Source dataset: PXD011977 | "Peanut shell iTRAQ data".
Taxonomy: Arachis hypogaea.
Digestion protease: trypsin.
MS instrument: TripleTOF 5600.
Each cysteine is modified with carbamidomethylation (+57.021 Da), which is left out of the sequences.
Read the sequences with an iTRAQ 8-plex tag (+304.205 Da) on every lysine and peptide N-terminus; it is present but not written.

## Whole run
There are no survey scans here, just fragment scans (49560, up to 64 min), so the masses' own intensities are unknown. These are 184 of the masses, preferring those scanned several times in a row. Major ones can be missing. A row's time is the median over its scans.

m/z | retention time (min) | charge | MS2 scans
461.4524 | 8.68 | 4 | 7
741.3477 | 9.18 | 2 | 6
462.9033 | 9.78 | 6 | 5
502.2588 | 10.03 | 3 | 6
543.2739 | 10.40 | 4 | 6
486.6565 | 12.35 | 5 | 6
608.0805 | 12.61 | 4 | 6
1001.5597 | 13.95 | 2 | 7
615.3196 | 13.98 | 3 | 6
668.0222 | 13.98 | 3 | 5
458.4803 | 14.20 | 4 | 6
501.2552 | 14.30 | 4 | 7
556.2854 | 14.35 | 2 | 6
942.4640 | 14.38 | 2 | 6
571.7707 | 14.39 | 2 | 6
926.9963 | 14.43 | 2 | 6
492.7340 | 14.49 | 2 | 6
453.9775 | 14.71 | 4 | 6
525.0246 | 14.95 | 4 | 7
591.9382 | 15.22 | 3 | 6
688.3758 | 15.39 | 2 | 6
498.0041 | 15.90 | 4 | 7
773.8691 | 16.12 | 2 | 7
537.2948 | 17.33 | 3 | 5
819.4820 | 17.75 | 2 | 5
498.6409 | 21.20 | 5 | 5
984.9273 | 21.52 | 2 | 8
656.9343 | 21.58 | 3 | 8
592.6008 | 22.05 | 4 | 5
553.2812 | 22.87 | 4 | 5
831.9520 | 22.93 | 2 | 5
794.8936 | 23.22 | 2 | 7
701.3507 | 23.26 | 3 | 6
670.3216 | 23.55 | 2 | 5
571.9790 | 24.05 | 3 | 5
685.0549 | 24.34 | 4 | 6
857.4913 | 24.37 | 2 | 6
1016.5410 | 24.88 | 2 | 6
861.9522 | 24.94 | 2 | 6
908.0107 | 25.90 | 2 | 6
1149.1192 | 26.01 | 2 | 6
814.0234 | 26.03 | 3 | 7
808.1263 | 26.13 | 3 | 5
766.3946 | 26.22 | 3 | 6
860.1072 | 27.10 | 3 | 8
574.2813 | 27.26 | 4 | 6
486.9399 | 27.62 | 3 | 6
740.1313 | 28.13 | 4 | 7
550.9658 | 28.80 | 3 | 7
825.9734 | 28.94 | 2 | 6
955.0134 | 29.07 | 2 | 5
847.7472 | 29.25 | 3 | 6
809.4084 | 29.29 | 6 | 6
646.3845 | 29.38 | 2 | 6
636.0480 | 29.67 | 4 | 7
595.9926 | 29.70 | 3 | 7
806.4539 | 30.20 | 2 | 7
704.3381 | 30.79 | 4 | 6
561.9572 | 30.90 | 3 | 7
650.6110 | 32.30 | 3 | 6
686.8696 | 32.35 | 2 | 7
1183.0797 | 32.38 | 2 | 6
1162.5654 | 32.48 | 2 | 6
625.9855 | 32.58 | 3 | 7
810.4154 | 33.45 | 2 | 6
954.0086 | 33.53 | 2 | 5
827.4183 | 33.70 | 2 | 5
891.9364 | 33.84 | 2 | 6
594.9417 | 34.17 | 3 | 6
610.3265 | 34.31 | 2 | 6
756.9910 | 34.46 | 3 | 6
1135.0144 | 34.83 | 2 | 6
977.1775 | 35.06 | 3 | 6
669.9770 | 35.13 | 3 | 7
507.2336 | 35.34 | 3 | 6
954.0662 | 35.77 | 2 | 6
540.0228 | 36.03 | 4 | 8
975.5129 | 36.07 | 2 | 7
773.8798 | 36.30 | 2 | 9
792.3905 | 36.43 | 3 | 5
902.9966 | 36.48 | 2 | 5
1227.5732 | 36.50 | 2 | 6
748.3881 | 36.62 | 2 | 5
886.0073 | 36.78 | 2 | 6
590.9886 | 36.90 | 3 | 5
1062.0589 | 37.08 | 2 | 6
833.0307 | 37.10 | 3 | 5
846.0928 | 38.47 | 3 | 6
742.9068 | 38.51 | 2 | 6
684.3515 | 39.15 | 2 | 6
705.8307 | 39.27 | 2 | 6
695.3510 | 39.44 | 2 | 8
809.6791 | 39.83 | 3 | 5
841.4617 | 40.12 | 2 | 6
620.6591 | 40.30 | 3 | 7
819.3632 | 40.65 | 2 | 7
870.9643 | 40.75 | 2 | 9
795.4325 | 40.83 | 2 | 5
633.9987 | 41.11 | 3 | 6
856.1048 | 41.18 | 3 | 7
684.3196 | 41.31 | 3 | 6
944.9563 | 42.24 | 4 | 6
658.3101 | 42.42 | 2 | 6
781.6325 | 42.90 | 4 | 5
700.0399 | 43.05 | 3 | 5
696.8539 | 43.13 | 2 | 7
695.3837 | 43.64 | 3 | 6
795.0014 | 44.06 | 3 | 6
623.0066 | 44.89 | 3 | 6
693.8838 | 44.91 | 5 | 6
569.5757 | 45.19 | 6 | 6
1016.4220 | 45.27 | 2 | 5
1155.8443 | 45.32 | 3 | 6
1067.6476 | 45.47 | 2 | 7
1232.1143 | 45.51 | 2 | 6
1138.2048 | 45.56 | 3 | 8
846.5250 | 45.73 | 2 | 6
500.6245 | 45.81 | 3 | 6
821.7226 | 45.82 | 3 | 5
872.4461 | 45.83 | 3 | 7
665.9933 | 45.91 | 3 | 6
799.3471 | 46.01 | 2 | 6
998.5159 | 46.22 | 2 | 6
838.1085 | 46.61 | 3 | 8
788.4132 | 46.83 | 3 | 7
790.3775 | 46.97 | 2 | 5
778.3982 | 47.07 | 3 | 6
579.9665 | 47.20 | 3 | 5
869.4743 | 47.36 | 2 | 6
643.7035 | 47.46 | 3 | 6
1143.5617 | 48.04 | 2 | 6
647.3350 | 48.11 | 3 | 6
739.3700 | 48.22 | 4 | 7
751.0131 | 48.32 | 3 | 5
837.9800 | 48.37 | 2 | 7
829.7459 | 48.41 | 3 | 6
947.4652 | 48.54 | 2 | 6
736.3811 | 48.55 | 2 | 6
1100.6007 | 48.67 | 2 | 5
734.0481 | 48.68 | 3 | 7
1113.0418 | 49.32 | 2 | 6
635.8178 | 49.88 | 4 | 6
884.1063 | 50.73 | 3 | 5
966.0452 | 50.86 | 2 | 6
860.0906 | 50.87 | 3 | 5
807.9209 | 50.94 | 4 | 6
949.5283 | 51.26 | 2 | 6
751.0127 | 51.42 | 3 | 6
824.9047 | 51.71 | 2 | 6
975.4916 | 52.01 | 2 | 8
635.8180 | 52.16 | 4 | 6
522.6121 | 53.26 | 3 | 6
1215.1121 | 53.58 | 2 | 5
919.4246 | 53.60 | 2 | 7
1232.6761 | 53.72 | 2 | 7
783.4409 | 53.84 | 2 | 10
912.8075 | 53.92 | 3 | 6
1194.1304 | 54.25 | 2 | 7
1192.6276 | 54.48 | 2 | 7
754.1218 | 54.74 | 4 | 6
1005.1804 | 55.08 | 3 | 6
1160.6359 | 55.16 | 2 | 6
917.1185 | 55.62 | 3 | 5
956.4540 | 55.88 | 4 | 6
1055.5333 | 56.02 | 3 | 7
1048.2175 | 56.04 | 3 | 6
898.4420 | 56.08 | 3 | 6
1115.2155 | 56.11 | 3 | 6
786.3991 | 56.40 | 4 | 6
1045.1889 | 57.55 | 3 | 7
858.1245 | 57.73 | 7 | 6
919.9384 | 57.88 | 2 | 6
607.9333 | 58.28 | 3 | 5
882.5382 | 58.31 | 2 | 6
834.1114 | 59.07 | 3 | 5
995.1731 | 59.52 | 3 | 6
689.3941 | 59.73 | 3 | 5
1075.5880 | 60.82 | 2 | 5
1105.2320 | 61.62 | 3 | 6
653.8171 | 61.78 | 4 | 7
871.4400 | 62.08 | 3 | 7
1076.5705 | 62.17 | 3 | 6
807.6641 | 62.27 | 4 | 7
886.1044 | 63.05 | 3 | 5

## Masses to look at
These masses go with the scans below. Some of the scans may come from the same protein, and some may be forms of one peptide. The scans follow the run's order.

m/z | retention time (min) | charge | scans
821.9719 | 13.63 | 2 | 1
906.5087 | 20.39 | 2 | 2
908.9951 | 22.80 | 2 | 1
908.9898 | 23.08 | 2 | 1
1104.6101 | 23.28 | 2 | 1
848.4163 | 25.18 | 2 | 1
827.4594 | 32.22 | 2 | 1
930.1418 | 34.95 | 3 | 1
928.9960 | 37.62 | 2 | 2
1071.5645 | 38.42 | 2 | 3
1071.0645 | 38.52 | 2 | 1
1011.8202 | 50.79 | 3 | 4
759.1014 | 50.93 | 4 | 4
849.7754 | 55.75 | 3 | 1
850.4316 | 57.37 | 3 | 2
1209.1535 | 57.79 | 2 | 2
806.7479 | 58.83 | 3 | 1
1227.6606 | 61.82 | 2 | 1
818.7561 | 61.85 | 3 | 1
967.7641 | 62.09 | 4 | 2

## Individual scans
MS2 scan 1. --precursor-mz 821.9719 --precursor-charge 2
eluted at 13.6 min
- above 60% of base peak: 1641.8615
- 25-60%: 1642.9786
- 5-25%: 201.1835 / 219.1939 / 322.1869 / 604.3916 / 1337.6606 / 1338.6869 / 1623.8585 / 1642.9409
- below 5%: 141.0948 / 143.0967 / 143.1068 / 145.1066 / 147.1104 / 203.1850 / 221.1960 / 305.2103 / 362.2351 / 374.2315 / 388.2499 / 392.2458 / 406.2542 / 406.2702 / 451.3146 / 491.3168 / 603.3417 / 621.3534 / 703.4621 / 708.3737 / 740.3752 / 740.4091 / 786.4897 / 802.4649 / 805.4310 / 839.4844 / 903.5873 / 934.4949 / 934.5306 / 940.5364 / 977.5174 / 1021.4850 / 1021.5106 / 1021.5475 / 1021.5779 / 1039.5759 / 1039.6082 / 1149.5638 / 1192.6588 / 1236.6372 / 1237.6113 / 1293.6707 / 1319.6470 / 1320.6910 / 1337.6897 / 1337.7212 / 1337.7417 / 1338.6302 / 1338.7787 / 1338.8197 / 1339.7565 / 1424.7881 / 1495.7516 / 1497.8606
Peak identities: 451.3146 = y(1) | 740.4091 = y(4) | 839.4844 = y(5) | 940.5364 = y(6) | 1039.6082 = y(7) | 392.2458 = b(1) | 491.3168 = b(2) | 604.3916 = b(3) | 703.4621 = b(4) | 903.5873 = b(6) | 1192.6588 = b(9) | 1021.5779 = y(7)-H2O | 786.4897 = b(5)-H2O | 1642.9786 = precursor | 305.2103 = intact tag
Peptide matches: {"SVIVTVSSDK": 0.90}
Source protein: ATP synthase subunit gamma (Ahy_A10g047851, A0A445B3M2)
Probable second peptide in the scan: TSQSPTATIEFR [z=2] - 322.1869 = y(2) | 621.3534 = b(3) | 805.4310 = b(5) | 934.4949 = y(8) | 977.5174 = b(7) | 1021.5475 = y(9) | 1236.6372 = y(11) | 1320.6910 = b(10)

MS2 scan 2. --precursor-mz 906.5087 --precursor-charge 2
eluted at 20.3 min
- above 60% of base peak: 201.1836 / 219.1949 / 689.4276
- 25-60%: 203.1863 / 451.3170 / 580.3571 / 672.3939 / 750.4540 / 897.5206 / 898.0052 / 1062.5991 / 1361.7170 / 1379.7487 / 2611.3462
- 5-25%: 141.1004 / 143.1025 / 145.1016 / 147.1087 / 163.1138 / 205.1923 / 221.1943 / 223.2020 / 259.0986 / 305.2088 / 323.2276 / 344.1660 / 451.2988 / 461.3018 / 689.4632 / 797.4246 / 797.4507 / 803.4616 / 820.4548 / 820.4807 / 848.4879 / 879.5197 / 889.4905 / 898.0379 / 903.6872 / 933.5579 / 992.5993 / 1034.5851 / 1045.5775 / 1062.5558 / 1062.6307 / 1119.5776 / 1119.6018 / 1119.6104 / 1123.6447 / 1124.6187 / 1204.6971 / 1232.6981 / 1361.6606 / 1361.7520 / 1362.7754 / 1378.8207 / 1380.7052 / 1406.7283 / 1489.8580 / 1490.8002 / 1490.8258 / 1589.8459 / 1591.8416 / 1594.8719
Peak identities: 451.3170 = y(1) | 580.3571 = y(2) | 750.4540 = y(4) | 879.5197 = y(5) | 992.5993 = y(6) | 1123.6447 = y(7) | 461.3018 = b(1) | 689.4276 = b(3) | 820.4548 = b(4) | 933.5579 = b(5) | 1062.5991 = b(6) | 1119.6104 = b(7) | 1232.6981 = b(8) | 1361.7520 = b(9) | 672.3939 = b(3)-NH3 | 803.4616 = b(4)-NH3 | 1045.5775 = b(6)-NH3 | 1034.5851 = a(6) | 1204.6971 = a(8) | 897.5206 = precursor-H2O++ | 898.0052 = precursor-NH3++ | 305.2088 = intact tag | 1362.7754 = b(9) M+1
Peptide matches: {"RIDMIEGLEK": 0.99}
Source protein: Lysine--tRNA ligase (Ahy_A01g001534, A0A445ENV4)

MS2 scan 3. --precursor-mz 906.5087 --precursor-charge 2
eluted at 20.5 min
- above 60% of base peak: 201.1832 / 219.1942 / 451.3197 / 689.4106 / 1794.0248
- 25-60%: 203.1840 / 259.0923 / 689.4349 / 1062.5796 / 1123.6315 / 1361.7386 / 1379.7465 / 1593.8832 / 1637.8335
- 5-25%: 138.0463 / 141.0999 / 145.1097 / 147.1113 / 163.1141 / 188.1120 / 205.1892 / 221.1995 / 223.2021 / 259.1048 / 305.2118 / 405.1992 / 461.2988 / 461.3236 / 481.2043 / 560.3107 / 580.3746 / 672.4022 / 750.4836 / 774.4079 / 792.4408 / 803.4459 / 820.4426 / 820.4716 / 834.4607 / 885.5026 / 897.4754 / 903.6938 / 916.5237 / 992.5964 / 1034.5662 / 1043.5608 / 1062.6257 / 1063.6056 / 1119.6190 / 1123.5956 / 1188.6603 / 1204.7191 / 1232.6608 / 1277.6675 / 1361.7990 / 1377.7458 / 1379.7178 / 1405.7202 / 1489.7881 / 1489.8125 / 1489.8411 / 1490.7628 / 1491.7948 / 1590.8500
The same precursor as scan 2 and at about the same time. Recurring here: that scan's b(3), b(4), b(6), b(7), b(9), y(1), y(6) and y(7).
Peak identities: 451.3197 = y(1) | 580.3746 = y(2) | 750.4836 = y(4) | 992.5964 = y(6) | 1123.6315 = y(7) | 461.3236 = b(1) | 689.4349 = b(3) | 820.4716 = b(4) | 1062.5796 = b(6) | 1119.6190 = b(7) | 560.3107 = b(7)++ | 1361.7386 = b(9) | 672.4022 = b(3)-NH3 | 803.4459 = b(4)-NH3 | 916.5237 = b(5)-NH3 | 305.2118 = intact tag
Peptide matches: {"RIDMIEGLEK": 0.99}
Source protein: Lysine--tRNA ligase (Ahy_A01g001534, A0A445ENV4)

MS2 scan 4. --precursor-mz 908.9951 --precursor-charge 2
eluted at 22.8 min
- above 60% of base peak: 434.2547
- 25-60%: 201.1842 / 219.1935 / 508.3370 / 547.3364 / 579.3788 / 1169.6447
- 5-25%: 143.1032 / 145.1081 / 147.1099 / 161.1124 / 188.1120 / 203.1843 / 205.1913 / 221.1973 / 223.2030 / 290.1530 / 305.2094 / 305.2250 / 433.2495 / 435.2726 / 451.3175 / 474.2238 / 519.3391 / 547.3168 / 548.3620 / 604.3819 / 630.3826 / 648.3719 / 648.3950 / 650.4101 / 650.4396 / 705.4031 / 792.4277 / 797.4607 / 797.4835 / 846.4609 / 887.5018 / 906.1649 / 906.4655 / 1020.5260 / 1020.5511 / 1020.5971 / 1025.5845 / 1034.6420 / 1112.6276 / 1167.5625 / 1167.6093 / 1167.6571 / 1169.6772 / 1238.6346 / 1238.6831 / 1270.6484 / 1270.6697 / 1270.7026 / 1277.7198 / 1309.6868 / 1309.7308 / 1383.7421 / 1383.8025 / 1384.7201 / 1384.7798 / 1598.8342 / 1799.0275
Peak identities: 451.3175 = y(1) | 508.3370 = y(2) | 579.3788 = y(3) | 650.4101 = y(4) | 797.4835 = y(5) | 1025.5845 = y(7) | 1112.6276 = y(8) | 1169.6447 = y(9) | 1270.7026 = y(10) | 1383.8025 = y(11) | 434.2547 = b(1) | 547.3364 = b(2) | 648.3950 = b(3) | 705.4031 = b(4) | 792.4277 = b(5) | 1020.5511 = b(7) | 1167.6093 = b(8) | 1238.6346 = b(9) | 1309.6868 = b(10) | 630.3826 = b(3)-H2O | 519.3391 = a(2) | 290.1530 = int. FAA | 305.2094 = intact tag
Peptide matches: {"EITGSDIFAAGK": 0.99}
Source protein: DUF4057 domain-containing protein (Ahy_B10g101980, A0A444X0X1)

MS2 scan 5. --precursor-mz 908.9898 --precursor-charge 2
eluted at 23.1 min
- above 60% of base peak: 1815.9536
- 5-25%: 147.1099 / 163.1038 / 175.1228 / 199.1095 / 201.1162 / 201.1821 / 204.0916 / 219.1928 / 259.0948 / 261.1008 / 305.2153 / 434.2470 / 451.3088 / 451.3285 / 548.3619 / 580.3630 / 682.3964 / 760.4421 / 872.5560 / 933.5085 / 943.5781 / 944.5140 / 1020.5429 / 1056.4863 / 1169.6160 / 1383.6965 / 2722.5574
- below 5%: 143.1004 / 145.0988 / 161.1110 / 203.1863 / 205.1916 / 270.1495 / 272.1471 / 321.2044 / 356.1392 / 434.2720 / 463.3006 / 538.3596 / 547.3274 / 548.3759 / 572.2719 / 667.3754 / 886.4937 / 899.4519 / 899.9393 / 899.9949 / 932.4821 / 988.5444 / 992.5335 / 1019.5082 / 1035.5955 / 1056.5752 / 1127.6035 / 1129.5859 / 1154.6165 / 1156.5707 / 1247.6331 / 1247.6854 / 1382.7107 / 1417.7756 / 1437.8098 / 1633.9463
Same precursor as scan 4 and at about the same time. The peaks in common include scan 4's b(1), b(2) and y(1).
Peak identities: 451.3088 = y(1) | 1169.6160 = y(9) | 434.2470 = b(1) | 547.3274 = b(2) | 899.9949 = precursor-H2O++
Peptide matches: {"EITGSDIFAAGK": 0.90}
Source protein: DUF4057 domain-containing protein (Ahy_B10g101980, A0A444X0X1)

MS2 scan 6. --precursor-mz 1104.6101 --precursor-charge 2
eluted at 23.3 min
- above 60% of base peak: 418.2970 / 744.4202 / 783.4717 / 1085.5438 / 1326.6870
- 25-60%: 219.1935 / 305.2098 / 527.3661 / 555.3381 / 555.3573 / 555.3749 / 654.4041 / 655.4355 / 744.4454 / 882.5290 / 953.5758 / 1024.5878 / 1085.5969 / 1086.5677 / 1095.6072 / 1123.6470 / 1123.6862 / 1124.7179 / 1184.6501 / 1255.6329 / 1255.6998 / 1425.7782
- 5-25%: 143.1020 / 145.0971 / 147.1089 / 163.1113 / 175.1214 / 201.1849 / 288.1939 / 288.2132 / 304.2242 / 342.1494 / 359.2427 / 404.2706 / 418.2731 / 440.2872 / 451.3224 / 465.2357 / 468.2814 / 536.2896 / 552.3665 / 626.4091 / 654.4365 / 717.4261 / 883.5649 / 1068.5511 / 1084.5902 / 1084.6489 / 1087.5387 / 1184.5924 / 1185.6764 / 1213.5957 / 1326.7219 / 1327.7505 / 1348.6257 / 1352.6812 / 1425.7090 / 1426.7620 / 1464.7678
Peak identities: 175.1214 = y(1) | 288.1939 = y(2) | 359.2427 = y(3) | 744.4454 = y(8) | 1085.5438 = y(11) | 1184.6501 = y(12) | 1255.6329 = y(13) | 1326.6870 = y(14) | 1425.7782 = y(15) | 418.2970 = b(1) | 555.3573 = b(2) | 654.4365 = b(3) | 783.4717 = b(4) | 882.5290 = b(5) | 953.5758 = b(6) | 1024.5878 = b(7) | 1123.6862 = b(8) | 1464.7678 = b(11) | 1068.5511 = y(11)-NH3 | 527.3661 = a(2) | 626.4091 = a(3) | 1095.6072 = precursor-H2O++ | 305.2098 = intact tag | 1426.7620 = y(15) M+1
Peptide matches: {"LHVEVAAVPEDVGTAGAIR": 0.99}
Source protein: Translation initiation factor eIF2B subunit gamma (Ahy_B03g061727, A0A444ZRN4)

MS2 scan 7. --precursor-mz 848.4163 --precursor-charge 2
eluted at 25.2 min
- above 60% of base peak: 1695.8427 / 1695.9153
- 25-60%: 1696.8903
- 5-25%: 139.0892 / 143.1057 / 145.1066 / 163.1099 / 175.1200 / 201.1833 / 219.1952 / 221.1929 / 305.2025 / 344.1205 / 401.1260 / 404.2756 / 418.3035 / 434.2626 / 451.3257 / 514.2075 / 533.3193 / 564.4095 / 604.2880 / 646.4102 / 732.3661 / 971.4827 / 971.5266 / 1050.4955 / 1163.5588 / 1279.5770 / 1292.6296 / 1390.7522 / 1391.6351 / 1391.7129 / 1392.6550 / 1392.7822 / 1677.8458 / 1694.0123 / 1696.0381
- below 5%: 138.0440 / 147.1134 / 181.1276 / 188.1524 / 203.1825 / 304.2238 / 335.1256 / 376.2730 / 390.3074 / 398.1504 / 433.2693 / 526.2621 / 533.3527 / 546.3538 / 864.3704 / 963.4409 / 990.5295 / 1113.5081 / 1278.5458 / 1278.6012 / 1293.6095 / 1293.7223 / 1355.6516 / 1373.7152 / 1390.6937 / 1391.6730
Peak identities: 175.1200 = y(1) | 604.2880 = y(4) | 864.3704 = y(6) | 963.4409 = y(7) | 1163.5588 = y(9) | 1278.6012 = y(10) | 418.3035 = b(1) | 533.3193 = b(2) | 646.4102 = b(3) | 390.3074 = a(1)
Peptide matches: {"LDLSVMEHYER": 0.90}
Source protein: Methyltransferase (Ahy_A09g043400, A0A445BI49)

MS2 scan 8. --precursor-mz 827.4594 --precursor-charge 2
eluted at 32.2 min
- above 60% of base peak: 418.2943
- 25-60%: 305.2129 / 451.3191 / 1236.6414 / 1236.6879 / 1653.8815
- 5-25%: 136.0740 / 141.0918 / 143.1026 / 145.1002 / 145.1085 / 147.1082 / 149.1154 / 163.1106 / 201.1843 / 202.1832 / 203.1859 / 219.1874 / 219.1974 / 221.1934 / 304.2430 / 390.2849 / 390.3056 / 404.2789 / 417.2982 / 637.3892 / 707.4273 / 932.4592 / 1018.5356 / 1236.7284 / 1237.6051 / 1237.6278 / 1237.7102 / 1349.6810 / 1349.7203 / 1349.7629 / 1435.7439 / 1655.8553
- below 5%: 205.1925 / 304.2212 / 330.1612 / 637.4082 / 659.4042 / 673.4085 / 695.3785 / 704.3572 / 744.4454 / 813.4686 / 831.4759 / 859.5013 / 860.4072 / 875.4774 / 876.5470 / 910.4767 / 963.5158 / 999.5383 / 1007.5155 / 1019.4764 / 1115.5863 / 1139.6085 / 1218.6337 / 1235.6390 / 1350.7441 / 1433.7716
Peak identities: 451.3191 = y(1) | 637.3892 = y(2) | 910.4767 = y(4) | 1139.6085 = y(7) | 1236.6879 = y(8) | 418.2943 = b(1) | 673.4085 = b(4) | 744.4454 = b(5) | 831.4759 = b(6) | 963.5158 = y(5)-H2O | 1218.6337 = y(8)-H2O | 813.4686 = b(6)-H2O | 999.5383 = b(7)-H2O | 390.3056 = a(1) | 305.2129 = intact tag
Peptide matches: {"LPSAASWWK": 0.99}
Source protein: Protein EXORDIUM-like (Ahy_A03g010579, A0A445DMT4)

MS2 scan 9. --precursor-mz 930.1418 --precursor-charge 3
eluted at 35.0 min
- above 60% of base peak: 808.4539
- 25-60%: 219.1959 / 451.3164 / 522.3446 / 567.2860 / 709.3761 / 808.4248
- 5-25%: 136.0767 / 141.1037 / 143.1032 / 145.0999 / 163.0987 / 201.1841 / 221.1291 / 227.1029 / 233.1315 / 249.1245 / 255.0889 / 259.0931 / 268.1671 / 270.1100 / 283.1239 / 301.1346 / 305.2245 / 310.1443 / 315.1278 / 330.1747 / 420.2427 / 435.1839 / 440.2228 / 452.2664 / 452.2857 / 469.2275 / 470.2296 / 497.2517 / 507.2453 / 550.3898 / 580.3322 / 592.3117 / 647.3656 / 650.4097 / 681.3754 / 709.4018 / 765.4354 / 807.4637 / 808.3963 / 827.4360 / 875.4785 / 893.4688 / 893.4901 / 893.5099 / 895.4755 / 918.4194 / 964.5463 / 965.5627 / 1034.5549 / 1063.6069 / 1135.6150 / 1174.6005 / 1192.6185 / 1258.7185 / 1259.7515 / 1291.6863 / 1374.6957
Peak identities: 451.3164 = y(1) | 522.3446 = y(2) | 650.4097 = y(3) | 765.4354 = y(4) | 893.4901 = y(6) | 964.5463 = y(7) | 1063.6069 = y(8) | 827.4360 = y(14)++ | 452.2857 = b(1) | 580.3322 = b(2) | 709.3761 = b(3) | 808.4539 = b(4) | 1034.5549 = b(6) | 1135.6150 = b(7) | 1192.6185 = b(8) | 1291.6863 = b(9) | 875.4785 = y(6)-H2O | 1174.6005 = b(8)-H2O | 1374.6957 = b(10)-H2O | 681.3754 = a(3) | 221.1291 = int. TF-CO | 227.1029 = int. PE | 249.1245 = int. TF | 315.1278 = int. ADQ | 435.1839 = int. TFAD | 965.5627 = y(7) M+1
Peptide matches: {"FQEVPETGVTFADVAGADQAK": 0.99}
Source protein: Uncharacterized protein (Ahy_B06g079784, A0A444YG83)

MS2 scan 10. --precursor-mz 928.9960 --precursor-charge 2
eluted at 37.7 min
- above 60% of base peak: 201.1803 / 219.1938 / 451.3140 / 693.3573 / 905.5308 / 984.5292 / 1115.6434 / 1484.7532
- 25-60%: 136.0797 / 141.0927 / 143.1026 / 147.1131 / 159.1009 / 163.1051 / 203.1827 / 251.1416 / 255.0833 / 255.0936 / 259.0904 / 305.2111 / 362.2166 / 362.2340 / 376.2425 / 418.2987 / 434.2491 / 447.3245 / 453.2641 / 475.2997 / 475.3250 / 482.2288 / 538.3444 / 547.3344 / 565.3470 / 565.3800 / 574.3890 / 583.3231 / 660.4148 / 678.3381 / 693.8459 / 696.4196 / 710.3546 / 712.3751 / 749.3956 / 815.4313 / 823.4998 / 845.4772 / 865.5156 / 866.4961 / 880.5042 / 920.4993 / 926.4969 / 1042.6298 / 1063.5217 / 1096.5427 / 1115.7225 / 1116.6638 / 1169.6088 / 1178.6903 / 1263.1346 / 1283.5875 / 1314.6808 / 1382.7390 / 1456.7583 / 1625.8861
Peak identities: 712.3751 = y(6) | 926.4969 = y(8) | 1169.6088 = y(10) | 1283.5875 = y(11) | 1382.7390 = y(12) | 362.2340 = b(1) | 475.3250 = b(2) | 574.3890 = b(3) | 1625.8861 = b(12) | 447.3245 = a(2) | 920.4993 = precursor-NH3++ | 305.2111 = intact tag
Peptide matches: {"GIVNNETLGYFIGR": 0.99}
Source protein: glycine--tRNA ligase (Ahy_A04g017085, A0A445D9W9)

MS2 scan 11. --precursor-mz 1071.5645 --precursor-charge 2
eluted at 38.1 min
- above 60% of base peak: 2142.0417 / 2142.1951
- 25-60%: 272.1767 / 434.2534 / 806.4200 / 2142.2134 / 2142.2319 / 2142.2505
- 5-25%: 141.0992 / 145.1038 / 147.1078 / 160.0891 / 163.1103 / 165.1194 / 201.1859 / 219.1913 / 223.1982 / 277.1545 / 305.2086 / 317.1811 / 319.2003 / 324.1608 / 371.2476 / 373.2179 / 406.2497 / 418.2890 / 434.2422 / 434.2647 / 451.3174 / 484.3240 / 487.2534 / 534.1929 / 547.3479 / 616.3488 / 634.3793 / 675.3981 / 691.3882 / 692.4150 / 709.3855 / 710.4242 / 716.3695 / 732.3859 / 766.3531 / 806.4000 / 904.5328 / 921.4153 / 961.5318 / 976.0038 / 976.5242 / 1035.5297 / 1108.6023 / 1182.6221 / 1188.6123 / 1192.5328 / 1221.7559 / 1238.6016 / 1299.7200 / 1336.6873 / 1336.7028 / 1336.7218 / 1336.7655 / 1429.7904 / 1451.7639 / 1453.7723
Peak identities: 272.1767 = y(2) | 371.2476 = y(3) | 484.3240 = y(4) | 710.4242 = y(6) | 904.5328 = y(8) | 961.5318 = y(9) | 1108.6023 = y(10) | 1336.7218 = y(12) | 1451.7639 = y(13) | 434.2534 = b(1) | 547.3479 = b(2) | 634.3793 = b(3) | 691.3882 = b(4) | 806.4200 = b(5) | 921.4153 = b(6) | 1238.6016 = b(9) | 692.4150 = y(6)-H2O | 616.3488 = b(3)-H2O | 406.2497 = a(1) | 324.1608 = int. PPE | 305.2086 = intact tag
Peptide matches: {"ELSGN(deam)DIFGPPPEIVPR": 0.99}
Source protein: DUF4057 domain-containing protein (Ahy_B10g101980, A0A444X0X1)

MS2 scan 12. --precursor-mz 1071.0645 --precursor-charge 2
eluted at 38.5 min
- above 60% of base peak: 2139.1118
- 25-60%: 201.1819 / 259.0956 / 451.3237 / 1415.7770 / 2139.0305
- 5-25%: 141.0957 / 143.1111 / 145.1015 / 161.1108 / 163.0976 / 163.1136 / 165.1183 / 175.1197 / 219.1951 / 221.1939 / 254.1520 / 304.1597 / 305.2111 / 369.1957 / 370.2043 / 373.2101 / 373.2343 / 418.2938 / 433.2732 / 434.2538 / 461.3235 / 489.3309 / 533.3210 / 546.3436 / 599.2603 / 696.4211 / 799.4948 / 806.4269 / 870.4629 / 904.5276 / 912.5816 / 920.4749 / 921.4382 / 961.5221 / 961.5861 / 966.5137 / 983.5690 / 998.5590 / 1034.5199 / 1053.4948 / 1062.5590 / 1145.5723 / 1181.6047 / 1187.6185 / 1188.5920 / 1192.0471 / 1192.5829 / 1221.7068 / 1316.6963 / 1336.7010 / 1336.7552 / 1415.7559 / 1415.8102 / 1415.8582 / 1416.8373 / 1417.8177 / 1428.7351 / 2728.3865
Compared with scan 11, this peptide measures about 1.00 Da lighter. The peaks in common include that scan's b(1), y(8), y(9) and y(12).
Peak identities: 175.1197 = y(1) | 904.5276 = y(8) | 961.5221 = y(9) | 1221.7068 = y(11) | 1336.7010 = y(12) | 434.2538 = b(1) | 920.4749 = b(6) | 1316.6963 = b(10)-H2O | 1062.5590 = precursor-NH3++ | 305.2111 = intact tag
Peptide matches: {"ELSGNDIFGPPPEIVPR": 0.90}
Source protein: DUF4057 domain-containing protein (Ahy_B10g101980, A0A444X0X1)

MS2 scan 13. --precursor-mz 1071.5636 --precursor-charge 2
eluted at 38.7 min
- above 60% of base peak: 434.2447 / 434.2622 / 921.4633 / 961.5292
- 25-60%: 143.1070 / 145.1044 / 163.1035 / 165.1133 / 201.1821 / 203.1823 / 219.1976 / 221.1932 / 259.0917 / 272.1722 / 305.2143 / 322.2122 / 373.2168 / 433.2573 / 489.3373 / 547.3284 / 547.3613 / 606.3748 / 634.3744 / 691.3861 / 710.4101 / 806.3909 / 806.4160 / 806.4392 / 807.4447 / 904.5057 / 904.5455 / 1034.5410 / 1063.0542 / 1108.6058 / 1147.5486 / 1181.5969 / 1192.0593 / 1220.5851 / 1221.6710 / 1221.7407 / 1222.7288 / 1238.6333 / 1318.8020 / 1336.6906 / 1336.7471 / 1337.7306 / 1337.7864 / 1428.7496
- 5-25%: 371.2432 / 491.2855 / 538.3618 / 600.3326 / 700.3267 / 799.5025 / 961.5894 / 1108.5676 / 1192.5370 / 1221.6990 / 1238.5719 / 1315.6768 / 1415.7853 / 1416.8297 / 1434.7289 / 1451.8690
The same precursor as scan 11. The peaks in common include scan 11's b(4), b(5), y(2), y(3), y(6), y(9), y(10) and y(12).
Peak identities: 272.1722 = y(2) | 371.2432 = y(3) | 710.4101 = y(6) | 807.4447 = y(7) | 904.5057 = y(8) | 961.5292 = y(9) | 1108.6058 = y(10) | 1221.6990 = y(11) | 1336.7471 = y(12) | 434.2622 = b(1) | 547.3284 = b(2) | 634.3744 = b(3) | 691.3861 = b(4) | 806.4160 = b(5) | 921.4633 = b(6) | 1034.5410 = b(7) | 1181.5969 = b(8) | 1238.6333 = b(9) | 1434.7289 = y(13)-NH3 | 1220.5851 = b(9)-H2O | 606.3748 = a(3) | 1063.0542 = precursor-NH3++ | 305.2143 = intact tag | 1337.7306 = y(12) M+1
Peptide matches: {"ELSGN(deam)DIFGPPPEIVPR": 0.99}
Source protein: DUF4057 domain-containing protein (Ahy_B10g101980, A0A444X0X1)

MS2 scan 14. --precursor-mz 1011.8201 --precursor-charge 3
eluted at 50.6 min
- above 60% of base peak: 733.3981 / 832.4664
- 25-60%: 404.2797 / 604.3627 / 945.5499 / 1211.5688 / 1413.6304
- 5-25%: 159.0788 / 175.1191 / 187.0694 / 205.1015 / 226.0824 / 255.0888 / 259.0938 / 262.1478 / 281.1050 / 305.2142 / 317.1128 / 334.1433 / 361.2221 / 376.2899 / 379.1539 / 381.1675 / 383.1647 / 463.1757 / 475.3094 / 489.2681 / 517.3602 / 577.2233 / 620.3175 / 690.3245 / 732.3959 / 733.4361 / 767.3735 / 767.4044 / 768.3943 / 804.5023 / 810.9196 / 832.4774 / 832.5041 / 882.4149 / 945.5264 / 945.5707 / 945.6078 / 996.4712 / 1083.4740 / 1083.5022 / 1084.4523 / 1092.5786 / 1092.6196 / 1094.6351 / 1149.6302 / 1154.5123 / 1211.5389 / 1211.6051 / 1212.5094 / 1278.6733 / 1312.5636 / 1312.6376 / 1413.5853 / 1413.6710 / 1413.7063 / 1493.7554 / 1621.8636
Peak identities: 175.1191 = y(1) | 262.1478 = y(2) | 361.2221 = y(3) | 489.2681 = y(4) | 620.3175 = y(5) | 767.3735 = y(6) | 882.4149 = y(7) | 996.4712 = y(8) | 1083.5022 = y(9) | 1154.5123 = y(10) | 1211.5389 = y(11) | 1312.5636 = y(12) | 1413.6304 = y(13) | 404.2797 = b(1) | 475.3094 = b(2) | 604.3627 = b(3) | 733.3981 = b(4) | 832.4664 = b(5) | 945.5499 = b(6) | 1092.6196 = b(7) | 1149.6302 = b(8) | 1278.6733 = b(9) | 376.2899 = a(1) | 159.0788 = int. TG | 187.0694 = int. GE | 259.0938 = int. EE | 317.1128 = int. SND | 334.1433 = int. FGE | 463.1757 = int. FGEE | 305.2142 = intact tag
Peptide matches: {"VAEEVIFGEENVTTGASNDFMQVSR": 0.99}
Source protein: Uncharacterized protein (Ahy_B06g079784, A0A444YG83)

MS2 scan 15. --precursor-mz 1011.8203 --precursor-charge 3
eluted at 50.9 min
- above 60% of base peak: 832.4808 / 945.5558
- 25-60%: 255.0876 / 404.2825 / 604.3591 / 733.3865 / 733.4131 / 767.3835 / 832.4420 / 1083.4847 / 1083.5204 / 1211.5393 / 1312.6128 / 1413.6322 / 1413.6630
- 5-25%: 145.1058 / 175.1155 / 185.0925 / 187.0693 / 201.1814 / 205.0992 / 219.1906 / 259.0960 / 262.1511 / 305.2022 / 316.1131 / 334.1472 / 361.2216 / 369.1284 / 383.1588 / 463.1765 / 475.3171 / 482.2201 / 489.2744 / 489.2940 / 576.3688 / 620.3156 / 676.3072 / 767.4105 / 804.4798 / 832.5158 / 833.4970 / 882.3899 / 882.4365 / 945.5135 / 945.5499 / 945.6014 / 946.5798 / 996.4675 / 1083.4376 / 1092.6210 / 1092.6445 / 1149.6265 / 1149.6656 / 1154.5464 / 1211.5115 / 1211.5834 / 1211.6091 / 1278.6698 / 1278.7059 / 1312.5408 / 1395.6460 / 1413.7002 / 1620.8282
Same precursor as scan 14 and at about the same time. Recurring here: that scan's y(3), y(4), y(5), y(6), y(8), y(9), y(11) and y(13).
Peak identities: 175.1155 = y(1) | 262.1511 = y(2) | 361.2216 = y(3) | 489.2744 = y(4) | 620.3156 = y(5) | 767.3835 = y(6) | 882.4365 = y(7) | 996.4675 = y(8) | 1083.4847 = y(9) | 1154.5464 = y(10) | 1211.5393 = y(11) | 1312.6128 = y(12) | 1413.6322 = y(13) | 404.2825 = b(1) | 475.3171 = b(2) | 604.3591 = b(3) | 733.4131 = b(4) | 832.4808 = b(5) | 945.5558 = b(6) | 1092.6210 = b(7) | 1149.6265 = b(8) | 1278.7059 = b(9) | 1620.8282 = b(12) | 1395.6460 = y(13)-H2O | 576.3688 = a(3) | 804.4798 = a(5) | 187.0693 = int. GE | 205.0992 = int. FG | 259.0960 = int. EE | 316.1131 = int. GEE | 463.1765 = int. FGEE | 833.4970 = b(5) M+1
Peptide matches: {"VAEEVIFGEENVTTGASNDFMQVSR": 0.99}
Source protein: Uncharacterized protein (Ahy_B06g079784, A0A444YG83)

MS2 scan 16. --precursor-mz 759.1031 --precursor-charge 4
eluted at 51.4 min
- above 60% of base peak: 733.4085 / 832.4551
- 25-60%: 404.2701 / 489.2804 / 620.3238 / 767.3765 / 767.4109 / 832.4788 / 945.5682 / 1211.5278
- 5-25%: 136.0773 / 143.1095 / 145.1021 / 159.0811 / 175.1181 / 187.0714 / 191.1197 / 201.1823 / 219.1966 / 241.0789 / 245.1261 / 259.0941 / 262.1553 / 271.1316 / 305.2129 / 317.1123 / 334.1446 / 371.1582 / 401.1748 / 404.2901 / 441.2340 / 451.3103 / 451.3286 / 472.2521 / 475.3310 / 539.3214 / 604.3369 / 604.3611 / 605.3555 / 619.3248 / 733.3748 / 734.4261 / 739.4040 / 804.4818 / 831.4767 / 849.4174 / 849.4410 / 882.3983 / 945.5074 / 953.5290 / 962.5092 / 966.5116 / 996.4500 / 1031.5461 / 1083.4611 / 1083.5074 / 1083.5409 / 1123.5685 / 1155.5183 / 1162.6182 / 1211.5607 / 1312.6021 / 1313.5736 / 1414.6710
Same neutral mass as scan 14, at another charge. The peaks in common include that scan's y(2), y(4), y(5), y(6), y(7), y(8), y(9) and y(11).
Peak identities: 175.1181 = y(1) | 262.1553 = y(2) | 489.2804 = y(4) | 620.3238 = y(5) | 767.3765 = y(6) | 882.3983 = y(7) | 996.4500 = y(8) | 1083.5074 = y(9) | 1211.5607 = y(11) | 1312.6021 = y(12) | 404.2901 = b(1) | 475.3310 = b(2) | 604.3611 = b(3) | 733.4085 = b(4) | 832.4788 = b(5) | 945.5682 = b(6) | 245.1261 = y(2)-NH3 | 472.2521 = y(4)-NH3 | 804.4818 = a(5) | 317.1123 = int. SND | 334.1446 = int. FGE | 305.2129 = intact tag
Peptide matches: {"VAEEVIFGEENVTTGASNDFMQVSR": 0.99}
Source protein: Uncharacterized protein (Ahy_B06g079784, A0A444YG83)

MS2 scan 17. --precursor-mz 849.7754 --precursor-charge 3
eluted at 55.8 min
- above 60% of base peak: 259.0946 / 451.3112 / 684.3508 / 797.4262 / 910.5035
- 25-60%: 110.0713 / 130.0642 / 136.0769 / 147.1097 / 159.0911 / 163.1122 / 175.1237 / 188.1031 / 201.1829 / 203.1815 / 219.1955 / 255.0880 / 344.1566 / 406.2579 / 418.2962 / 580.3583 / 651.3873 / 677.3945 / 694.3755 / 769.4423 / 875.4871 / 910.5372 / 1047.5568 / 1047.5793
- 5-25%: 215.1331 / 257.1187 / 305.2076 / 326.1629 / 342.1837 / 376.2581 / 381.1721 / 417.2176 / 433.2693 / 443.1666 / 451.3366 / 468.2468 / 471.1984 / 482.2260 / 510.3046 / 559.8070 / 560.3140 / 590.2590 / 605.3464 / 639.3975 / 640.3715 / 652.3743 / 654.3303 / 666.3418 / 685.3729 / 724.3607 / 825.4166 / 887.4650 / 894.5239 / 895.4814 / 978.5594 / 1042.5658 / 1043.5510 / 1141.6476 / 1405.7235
Peak identities: 451.3112 = y(1) | 580.3583 = y(2) | 895.4814 = y(5) | 1042.5658 = y(6) | 1141.6476 = y(7) | 875.4871 = y(12)++ | 406.2579 = b(1) | 684.3508 = b(3) | 797.4262 = b(4) | 910.5035 = b(5) | 1047.5793 = b(6) | 559.8070 = b(7)++ | 1405.7235 = b(9) | 666.3418 = b(3)-H2O | 694.3755 = b(9)-H2O++ | 769.4423 = a(4) | 110.0713 = immonium H | 136.0769 = immonium Y | 159.0911 = immonium W | 305.2076 = intact tag | 560.3140 = b(7)++ M+1
Peptide matches: {"TYDLLHAWTVFSDLEK selected as M+1": 0.99}
Source protein: Methyltransferase (Ahy_A09g043400, A0A445BI49)

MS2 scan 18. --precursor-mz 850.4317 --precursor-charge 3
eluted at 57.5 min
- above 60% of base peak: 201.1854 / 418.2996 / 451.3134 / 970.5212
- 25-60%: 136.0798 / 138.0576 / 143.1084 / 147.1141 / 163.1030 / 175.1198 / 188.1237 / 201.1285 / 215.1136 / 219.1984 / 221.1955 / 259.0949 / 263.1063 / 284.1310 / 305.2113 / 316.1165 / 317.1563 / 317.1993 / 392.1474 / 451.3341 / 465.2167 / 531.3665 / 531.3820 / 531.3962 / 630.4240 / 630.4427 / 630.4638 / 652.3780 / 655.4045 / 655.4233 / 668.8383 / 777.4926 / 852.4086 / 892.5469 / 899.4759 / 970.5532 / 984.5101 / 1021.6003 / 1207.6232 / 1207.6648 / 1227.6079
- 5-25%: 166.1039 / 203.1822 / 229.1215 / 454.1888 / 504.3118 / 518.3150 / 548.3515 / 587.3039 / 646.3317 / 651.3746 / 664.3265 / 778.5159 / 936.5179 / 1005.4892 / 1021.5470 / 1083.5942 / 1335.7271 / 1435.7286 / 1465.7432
Peak identities: 451.3134 = y(1) | 655.4045 = y(3) | 899.4759 = y(5) | 970.5212 = y(6) | 1083.5942 = y(7) | 418.2996 = b(1) | 531.3820 = b(2) | 630.4427 = b(3) | 777.4926 = b(4) | 892.5469 = b(5) | 1021.6003 = b(6) | 1207.6648 = b(8) | 1335.7271 = b(9) | 316.1165 = int. DEA | 392.1474 = int. FDE | 305.2113 = intact tag
Peptide matches: {"ILVFDEADQMLAEDGFK": 0.99}
Source protein: RNA helicase (Ahy_A02g005555, A0A445E6Z9)

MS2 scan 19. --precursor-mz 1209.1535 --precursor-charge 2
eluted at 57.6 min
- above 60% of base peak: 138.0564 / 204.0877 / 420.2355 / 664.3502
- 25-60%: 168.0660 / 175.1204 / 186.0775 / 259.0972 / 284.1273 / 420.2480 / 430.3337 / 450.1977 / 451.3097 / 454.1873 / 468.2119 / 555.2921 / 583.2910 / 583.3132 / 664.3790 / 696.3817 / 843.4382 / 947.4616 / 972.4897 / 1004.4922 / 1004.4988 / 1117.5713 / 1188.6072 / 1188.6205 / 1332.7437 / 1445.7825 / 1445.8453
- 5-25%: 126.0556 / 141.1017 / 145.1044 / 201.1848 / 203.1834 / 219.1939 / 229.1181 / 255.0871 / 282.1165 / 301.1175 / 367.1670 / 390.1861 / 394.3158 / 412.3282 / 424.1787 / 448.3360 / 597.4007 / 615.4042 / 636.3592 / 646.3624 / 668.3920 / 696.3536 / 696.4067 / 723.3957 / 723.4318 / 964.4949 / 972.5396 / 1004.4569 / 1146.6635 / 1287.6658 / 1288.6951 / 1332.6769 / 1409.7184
Peak identities: 175.1204 = y(1) | 1146.6635 = y(10) | 1332.7437 = y(12) | 1445.7825 = y(13) | 723.3957 = y(13)++ | 420.2355 = b(1) | 583.3132 = b(2) | 696.3817 = b(3) | 843.4382 = b(4) | 972.4897 = b(5) | 555.2921 = a(2) | 668.3920 = a(3)
Peptide matches: {"DYIFELGENVGQTIIFVR": 0.90}
Source protein: RNA helicase (Ahy_A02g005555, A0A445E6Z9)

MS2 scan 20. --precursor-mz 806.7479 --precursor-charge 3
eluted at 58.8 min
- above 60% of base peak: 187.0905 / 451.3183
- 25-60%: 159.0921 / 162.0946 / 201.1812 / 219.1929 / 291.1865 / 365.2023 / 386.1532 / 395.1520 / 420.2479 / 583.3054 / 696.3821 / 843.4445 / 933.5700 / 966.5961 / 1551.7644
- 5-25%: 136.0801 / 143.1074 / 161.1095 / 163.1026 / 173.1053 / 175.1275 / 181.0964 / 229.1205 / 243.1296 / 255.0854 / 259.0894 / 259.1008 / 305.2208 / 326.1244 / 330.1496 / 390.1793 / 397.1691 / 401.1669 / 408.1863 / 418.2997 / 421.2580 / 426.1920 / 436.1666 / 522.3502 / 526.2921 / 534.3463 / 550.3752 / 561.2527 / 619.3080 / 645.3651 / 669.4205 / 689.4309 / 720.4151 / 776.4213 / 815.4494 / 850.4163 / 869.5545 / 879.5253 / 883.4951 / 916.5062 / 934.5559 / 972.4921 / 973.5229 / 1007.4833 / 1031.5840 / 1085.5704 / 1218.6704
Peak identities: 421.2580 = y(3) | 534.3463 = y(4) | 933.5700 = y(8) | 420.2479 = b(1) | 583.3054 = b(2) | 696.3821 = b(3) | 843.4445 = b(4) | 972.4921 = b(5) | 1085.5704 = b(6) | 916.5062 = y(8)-NH3
Peptide matches: {"DYIFELGENVGQTIIFVR selected as M+1": 0.45, "DYIFELGEN(deam)VGQTIIFVR": 0.35, "DYIFELGENVGQ(deam)TIIFVR": 0.05}
Source protein: RNA helicase (Ahy_A02g005555, A0A445E6Z9)

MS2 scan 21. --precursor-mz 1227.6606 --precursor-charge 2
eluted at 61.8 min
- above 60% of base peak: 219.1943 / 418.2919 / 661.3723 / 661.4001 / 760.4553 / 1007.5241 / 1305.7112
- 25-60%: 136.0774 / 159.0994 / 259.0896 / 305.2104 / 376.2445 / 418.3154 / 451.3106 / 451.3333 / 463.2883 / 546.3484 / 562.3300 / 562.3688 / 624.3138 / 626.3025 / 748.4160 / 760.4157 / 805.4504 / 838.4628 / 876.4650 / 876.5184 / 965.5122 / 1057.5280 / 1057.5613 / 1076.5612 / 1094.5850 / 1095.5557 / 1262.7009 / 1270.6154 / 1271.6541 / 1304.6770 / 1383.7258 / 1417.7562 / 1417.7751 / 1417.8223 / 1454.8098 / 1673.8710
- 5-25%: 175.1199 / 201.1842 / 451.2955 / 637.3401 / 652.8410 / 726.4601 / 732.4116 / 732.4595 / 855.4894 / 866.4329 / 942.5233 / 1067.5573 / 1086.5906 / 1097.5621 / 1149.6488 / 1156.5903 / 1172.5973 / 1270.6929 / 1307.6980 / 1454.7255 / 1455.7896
Peak identities: 175.1199 = y(1) | 624.3138 = y(5) | 866.4329 = y(7) | 965.5122 = y(8) | 1305.7112 = y(11) | 418.2919 = b(1) | 546.3484 = b(2) | 661.3723 = b(3) | 760.4553 = b(4) | 1149.6488 = b(7) | 1262.7009 = b(8) | 1417.7562 = y(12)-NH3 | 732.4595 = a(4) | 136.0774 = immonium Y | 305.2104 = intact tag
Peptide matches: {"IQDVPYEILNVLEFNSTR": 0.99}
Source protein: Phospholipid-transporting ATPase (Ahy_A05g025567, A0A445D918)

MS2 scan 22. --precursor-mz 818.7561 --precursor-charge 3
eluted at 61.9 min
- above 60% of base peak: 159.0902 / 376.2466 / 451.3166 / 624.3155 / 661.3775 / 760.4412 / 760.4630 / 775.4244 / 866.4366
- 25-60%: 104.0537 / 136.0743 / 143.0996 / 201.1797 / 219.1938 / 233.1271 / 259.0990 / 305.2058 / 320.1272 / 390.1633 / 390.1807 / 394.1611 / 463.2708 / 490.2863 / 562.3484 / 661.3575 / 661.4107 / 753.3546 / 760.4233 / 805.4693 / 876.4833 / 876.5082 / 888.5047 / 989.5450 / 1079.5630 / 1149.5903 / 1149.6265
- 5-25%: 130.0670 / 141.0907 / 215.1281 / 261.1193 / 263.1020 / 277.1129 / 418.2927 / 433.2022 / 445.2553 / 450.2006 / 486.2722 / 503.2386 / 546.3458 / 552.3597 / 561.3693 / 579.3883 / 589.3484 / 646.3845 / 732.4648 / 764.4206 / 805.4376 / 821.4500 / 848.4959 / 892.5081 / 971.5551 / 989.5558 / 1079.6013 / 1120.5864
The same neutral mass as scan 21, at another charge and at about the same time. Recurring here: that scan's b(1), b(2), b(3), b(4), b(7), y(5) and y(7).
Peak identities: 624.3155 = y(5) | 753.3546 = y(6) | 866.4366 = y(7) | 1079.5630 = y(9) | 418.2927 = b(1) | 546.3458 = b(2) | 661.3775 = b(3) | 760.4412 = b(4) | 1149.6265 = b(7) | 888.5047 = y(15)-H2O++ | 732.4648 = a(4) | 390.1633 = int. PYE | 450.2006 = int. FNST | 136.0743 = immonium Y
Peptide matches: {"IQDVPYEILNVLEFNSTR": 0.99}
Source protein: Phospholipid-transporting ATPase (Ahy_A05g025567, A0A445D918)

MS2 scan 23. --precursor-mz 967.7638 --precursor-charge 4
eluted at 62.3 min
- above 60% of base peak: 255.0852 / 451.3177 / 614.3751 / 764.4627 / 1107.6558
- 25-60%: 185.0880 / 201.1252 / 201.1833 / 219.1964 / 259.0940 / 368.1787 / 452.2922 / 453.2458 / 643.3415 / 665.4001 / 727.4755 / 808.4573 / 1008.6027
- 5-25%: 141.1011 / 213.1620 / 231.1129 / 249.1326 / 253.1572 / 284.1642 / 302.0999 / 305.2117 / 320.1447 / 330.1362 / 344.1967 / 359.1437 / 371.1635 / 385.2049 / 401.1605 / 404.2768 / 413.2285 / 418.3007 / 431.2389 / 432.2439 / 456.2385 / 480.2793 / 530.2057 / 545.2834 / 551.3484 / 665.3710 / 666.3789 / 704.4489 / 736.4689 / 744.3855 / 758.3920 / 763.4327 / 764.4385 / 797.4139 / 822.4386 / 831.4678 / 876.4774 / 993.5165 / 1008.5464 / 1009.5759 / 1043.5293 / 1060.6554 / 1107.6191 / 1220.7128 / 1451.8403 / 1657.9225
Peak identities: 451.3177 = y(1) | 614.3751 = y(2) | 727.4755 = y(3) | 452.2922 = b(1) | 551.3484 = b(2) | 665.4001 = b(3) | 764.4627 = b(4) | 1008.6027 = b(6) | 1107.6558 = b(7) | 1220.7128 = b(8) | 736.4689 = a(4) | 302.0999 = int. GED | 344.1967 = int. VPF | 643.3415 = int. PFVIAD | 305.2117 = intact tag
Peptide matches: {"FVNVPFVIADATTLTQAGYVGEDVESILYK": 0.90}
Source protein: CLP protease regulatory subunit CLPX3 (DS421_19g657900, A0A6B9V9H3)

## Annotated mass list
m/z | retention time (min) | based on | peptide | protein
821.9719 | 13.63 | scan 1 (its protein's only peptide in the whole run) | SVIVTVSSDK | ATP synthase subunit gamma (A0A445B3M2) (rests on one peptide)
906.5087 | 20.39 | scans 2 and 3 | RIDMIEGLEK | Lysine--tRNA ligase (A0A445ENV4)
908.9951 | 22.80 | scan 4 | EITGSDIFAAGK | DUF4057 domain-containing protein (A0A444X0X1)
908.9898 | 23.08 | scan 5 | EITGSDIFAAGK | DUF4057 domain-containing protein (A0A444X0X1)
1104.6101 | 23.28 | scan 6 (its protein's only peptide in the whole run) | LHVEVAAVPEDVGTAGAIR | Translation initiation factor eIF2B subunit gamma (A0A444ZRN4) (rests on one peptide)
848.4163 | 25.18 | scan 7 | LDLSVMEHYER | Methyltransferase (A0A445BI49)
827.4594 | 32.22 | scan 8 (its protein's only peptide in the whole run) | LPSAASWWK | Protein EXORDIUM-like (A0A445DMT4) (rests on one peptide)
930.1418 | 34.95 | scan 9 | FQEVPETGVTFADVAGADQAK | Uncharacterized protein (A0A444YG83)
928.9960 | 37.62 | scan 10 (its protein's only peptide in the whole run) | GIVNNETLGYFIGR | glycine--tRNA ligase (A0A445D9W9) (rests on one peptide)
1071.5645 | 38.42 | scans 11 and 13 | ELSGN(deam)DIFGPPPEIVPR | DUF4057 domain-containing protein (A0A444X0X1)
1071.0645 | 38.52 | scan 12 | ELSGNDIFGPPPEIVPR | DUF4057 domain-containing protein (A0A444X0X1)
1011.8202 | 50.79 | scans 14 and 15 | VAEEVIFGEENVTTGASNDFMQVSR | Uncharacterized protein (A0A444YG83)
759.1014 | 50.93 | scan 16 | VAEEVIFGEENVTTGASNDFMQVSR | Uncharacterized protein (A0A444YG83)
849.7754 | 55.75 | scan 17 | TYDLLHAWTVFSDLEK selected as M+1 | Methyltransferase (A0A445BI49)
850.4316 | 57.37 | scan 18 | ILVFDEADQMLAEDGFK | RNA helicase (A0A445E6Z9)
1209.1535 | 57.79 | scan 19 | DYIFELGENVGQTIIFVR | RNA helicase (A0A445E6Z9)
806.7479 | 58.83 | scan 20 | DYIFELGENVGQTIIFVR selected as M+1 (modification uncertain) | RNA helicase (A0A445E6Z9)
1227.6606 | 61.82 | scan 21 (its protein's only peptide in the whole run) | IQDVPYEILNVLEFNSTR | Phospholipid-transporting ATPase (A0A445D918) (rests on one peptide)
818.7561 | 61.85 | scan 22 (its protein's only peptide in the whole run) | IQDVPYEILNVLEFNSTR | Phospholipid-transporting ATPase (A0A445D918) (rests on one peptide)
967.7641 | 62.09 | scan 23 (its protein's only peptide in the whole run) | FVNVPFVIADATTLTQAGYVGEDVESILYK | CLP protease regulatory subunit CLPX3 (A0A6B9V9H3) (rests on one peptide)

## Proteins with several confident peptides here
- Scans 4, 5, 11, 12 and 13: 2 peptides of DUF4057 domain-containing protein (Ahy_B10g101980, A0A444X0X1). These scans cover residues 166-182 and 270-281 of its 304 residues.
- Scans 7 and 17: 2 peptides of Methyltransferase (Ahy_A09g043400, A0A445BI49). These scans cover residues 117-127 and 528-543 of its 624 residues.
- Scans 9, 14, 15 and 16: 2 peptides of Uncharacterized protein (Ahy_B06g079784, A0A444YG83). These scans cover residues 1578-1598 and 1914-1938 of its 2043 residues.
- Scans 18, 19 and 20: 2 peptides of RNA helicase (Ahy_A02g005555, A0A445E6Z9). These scans cover residues 279-295 and 371-388 of its 538 residues.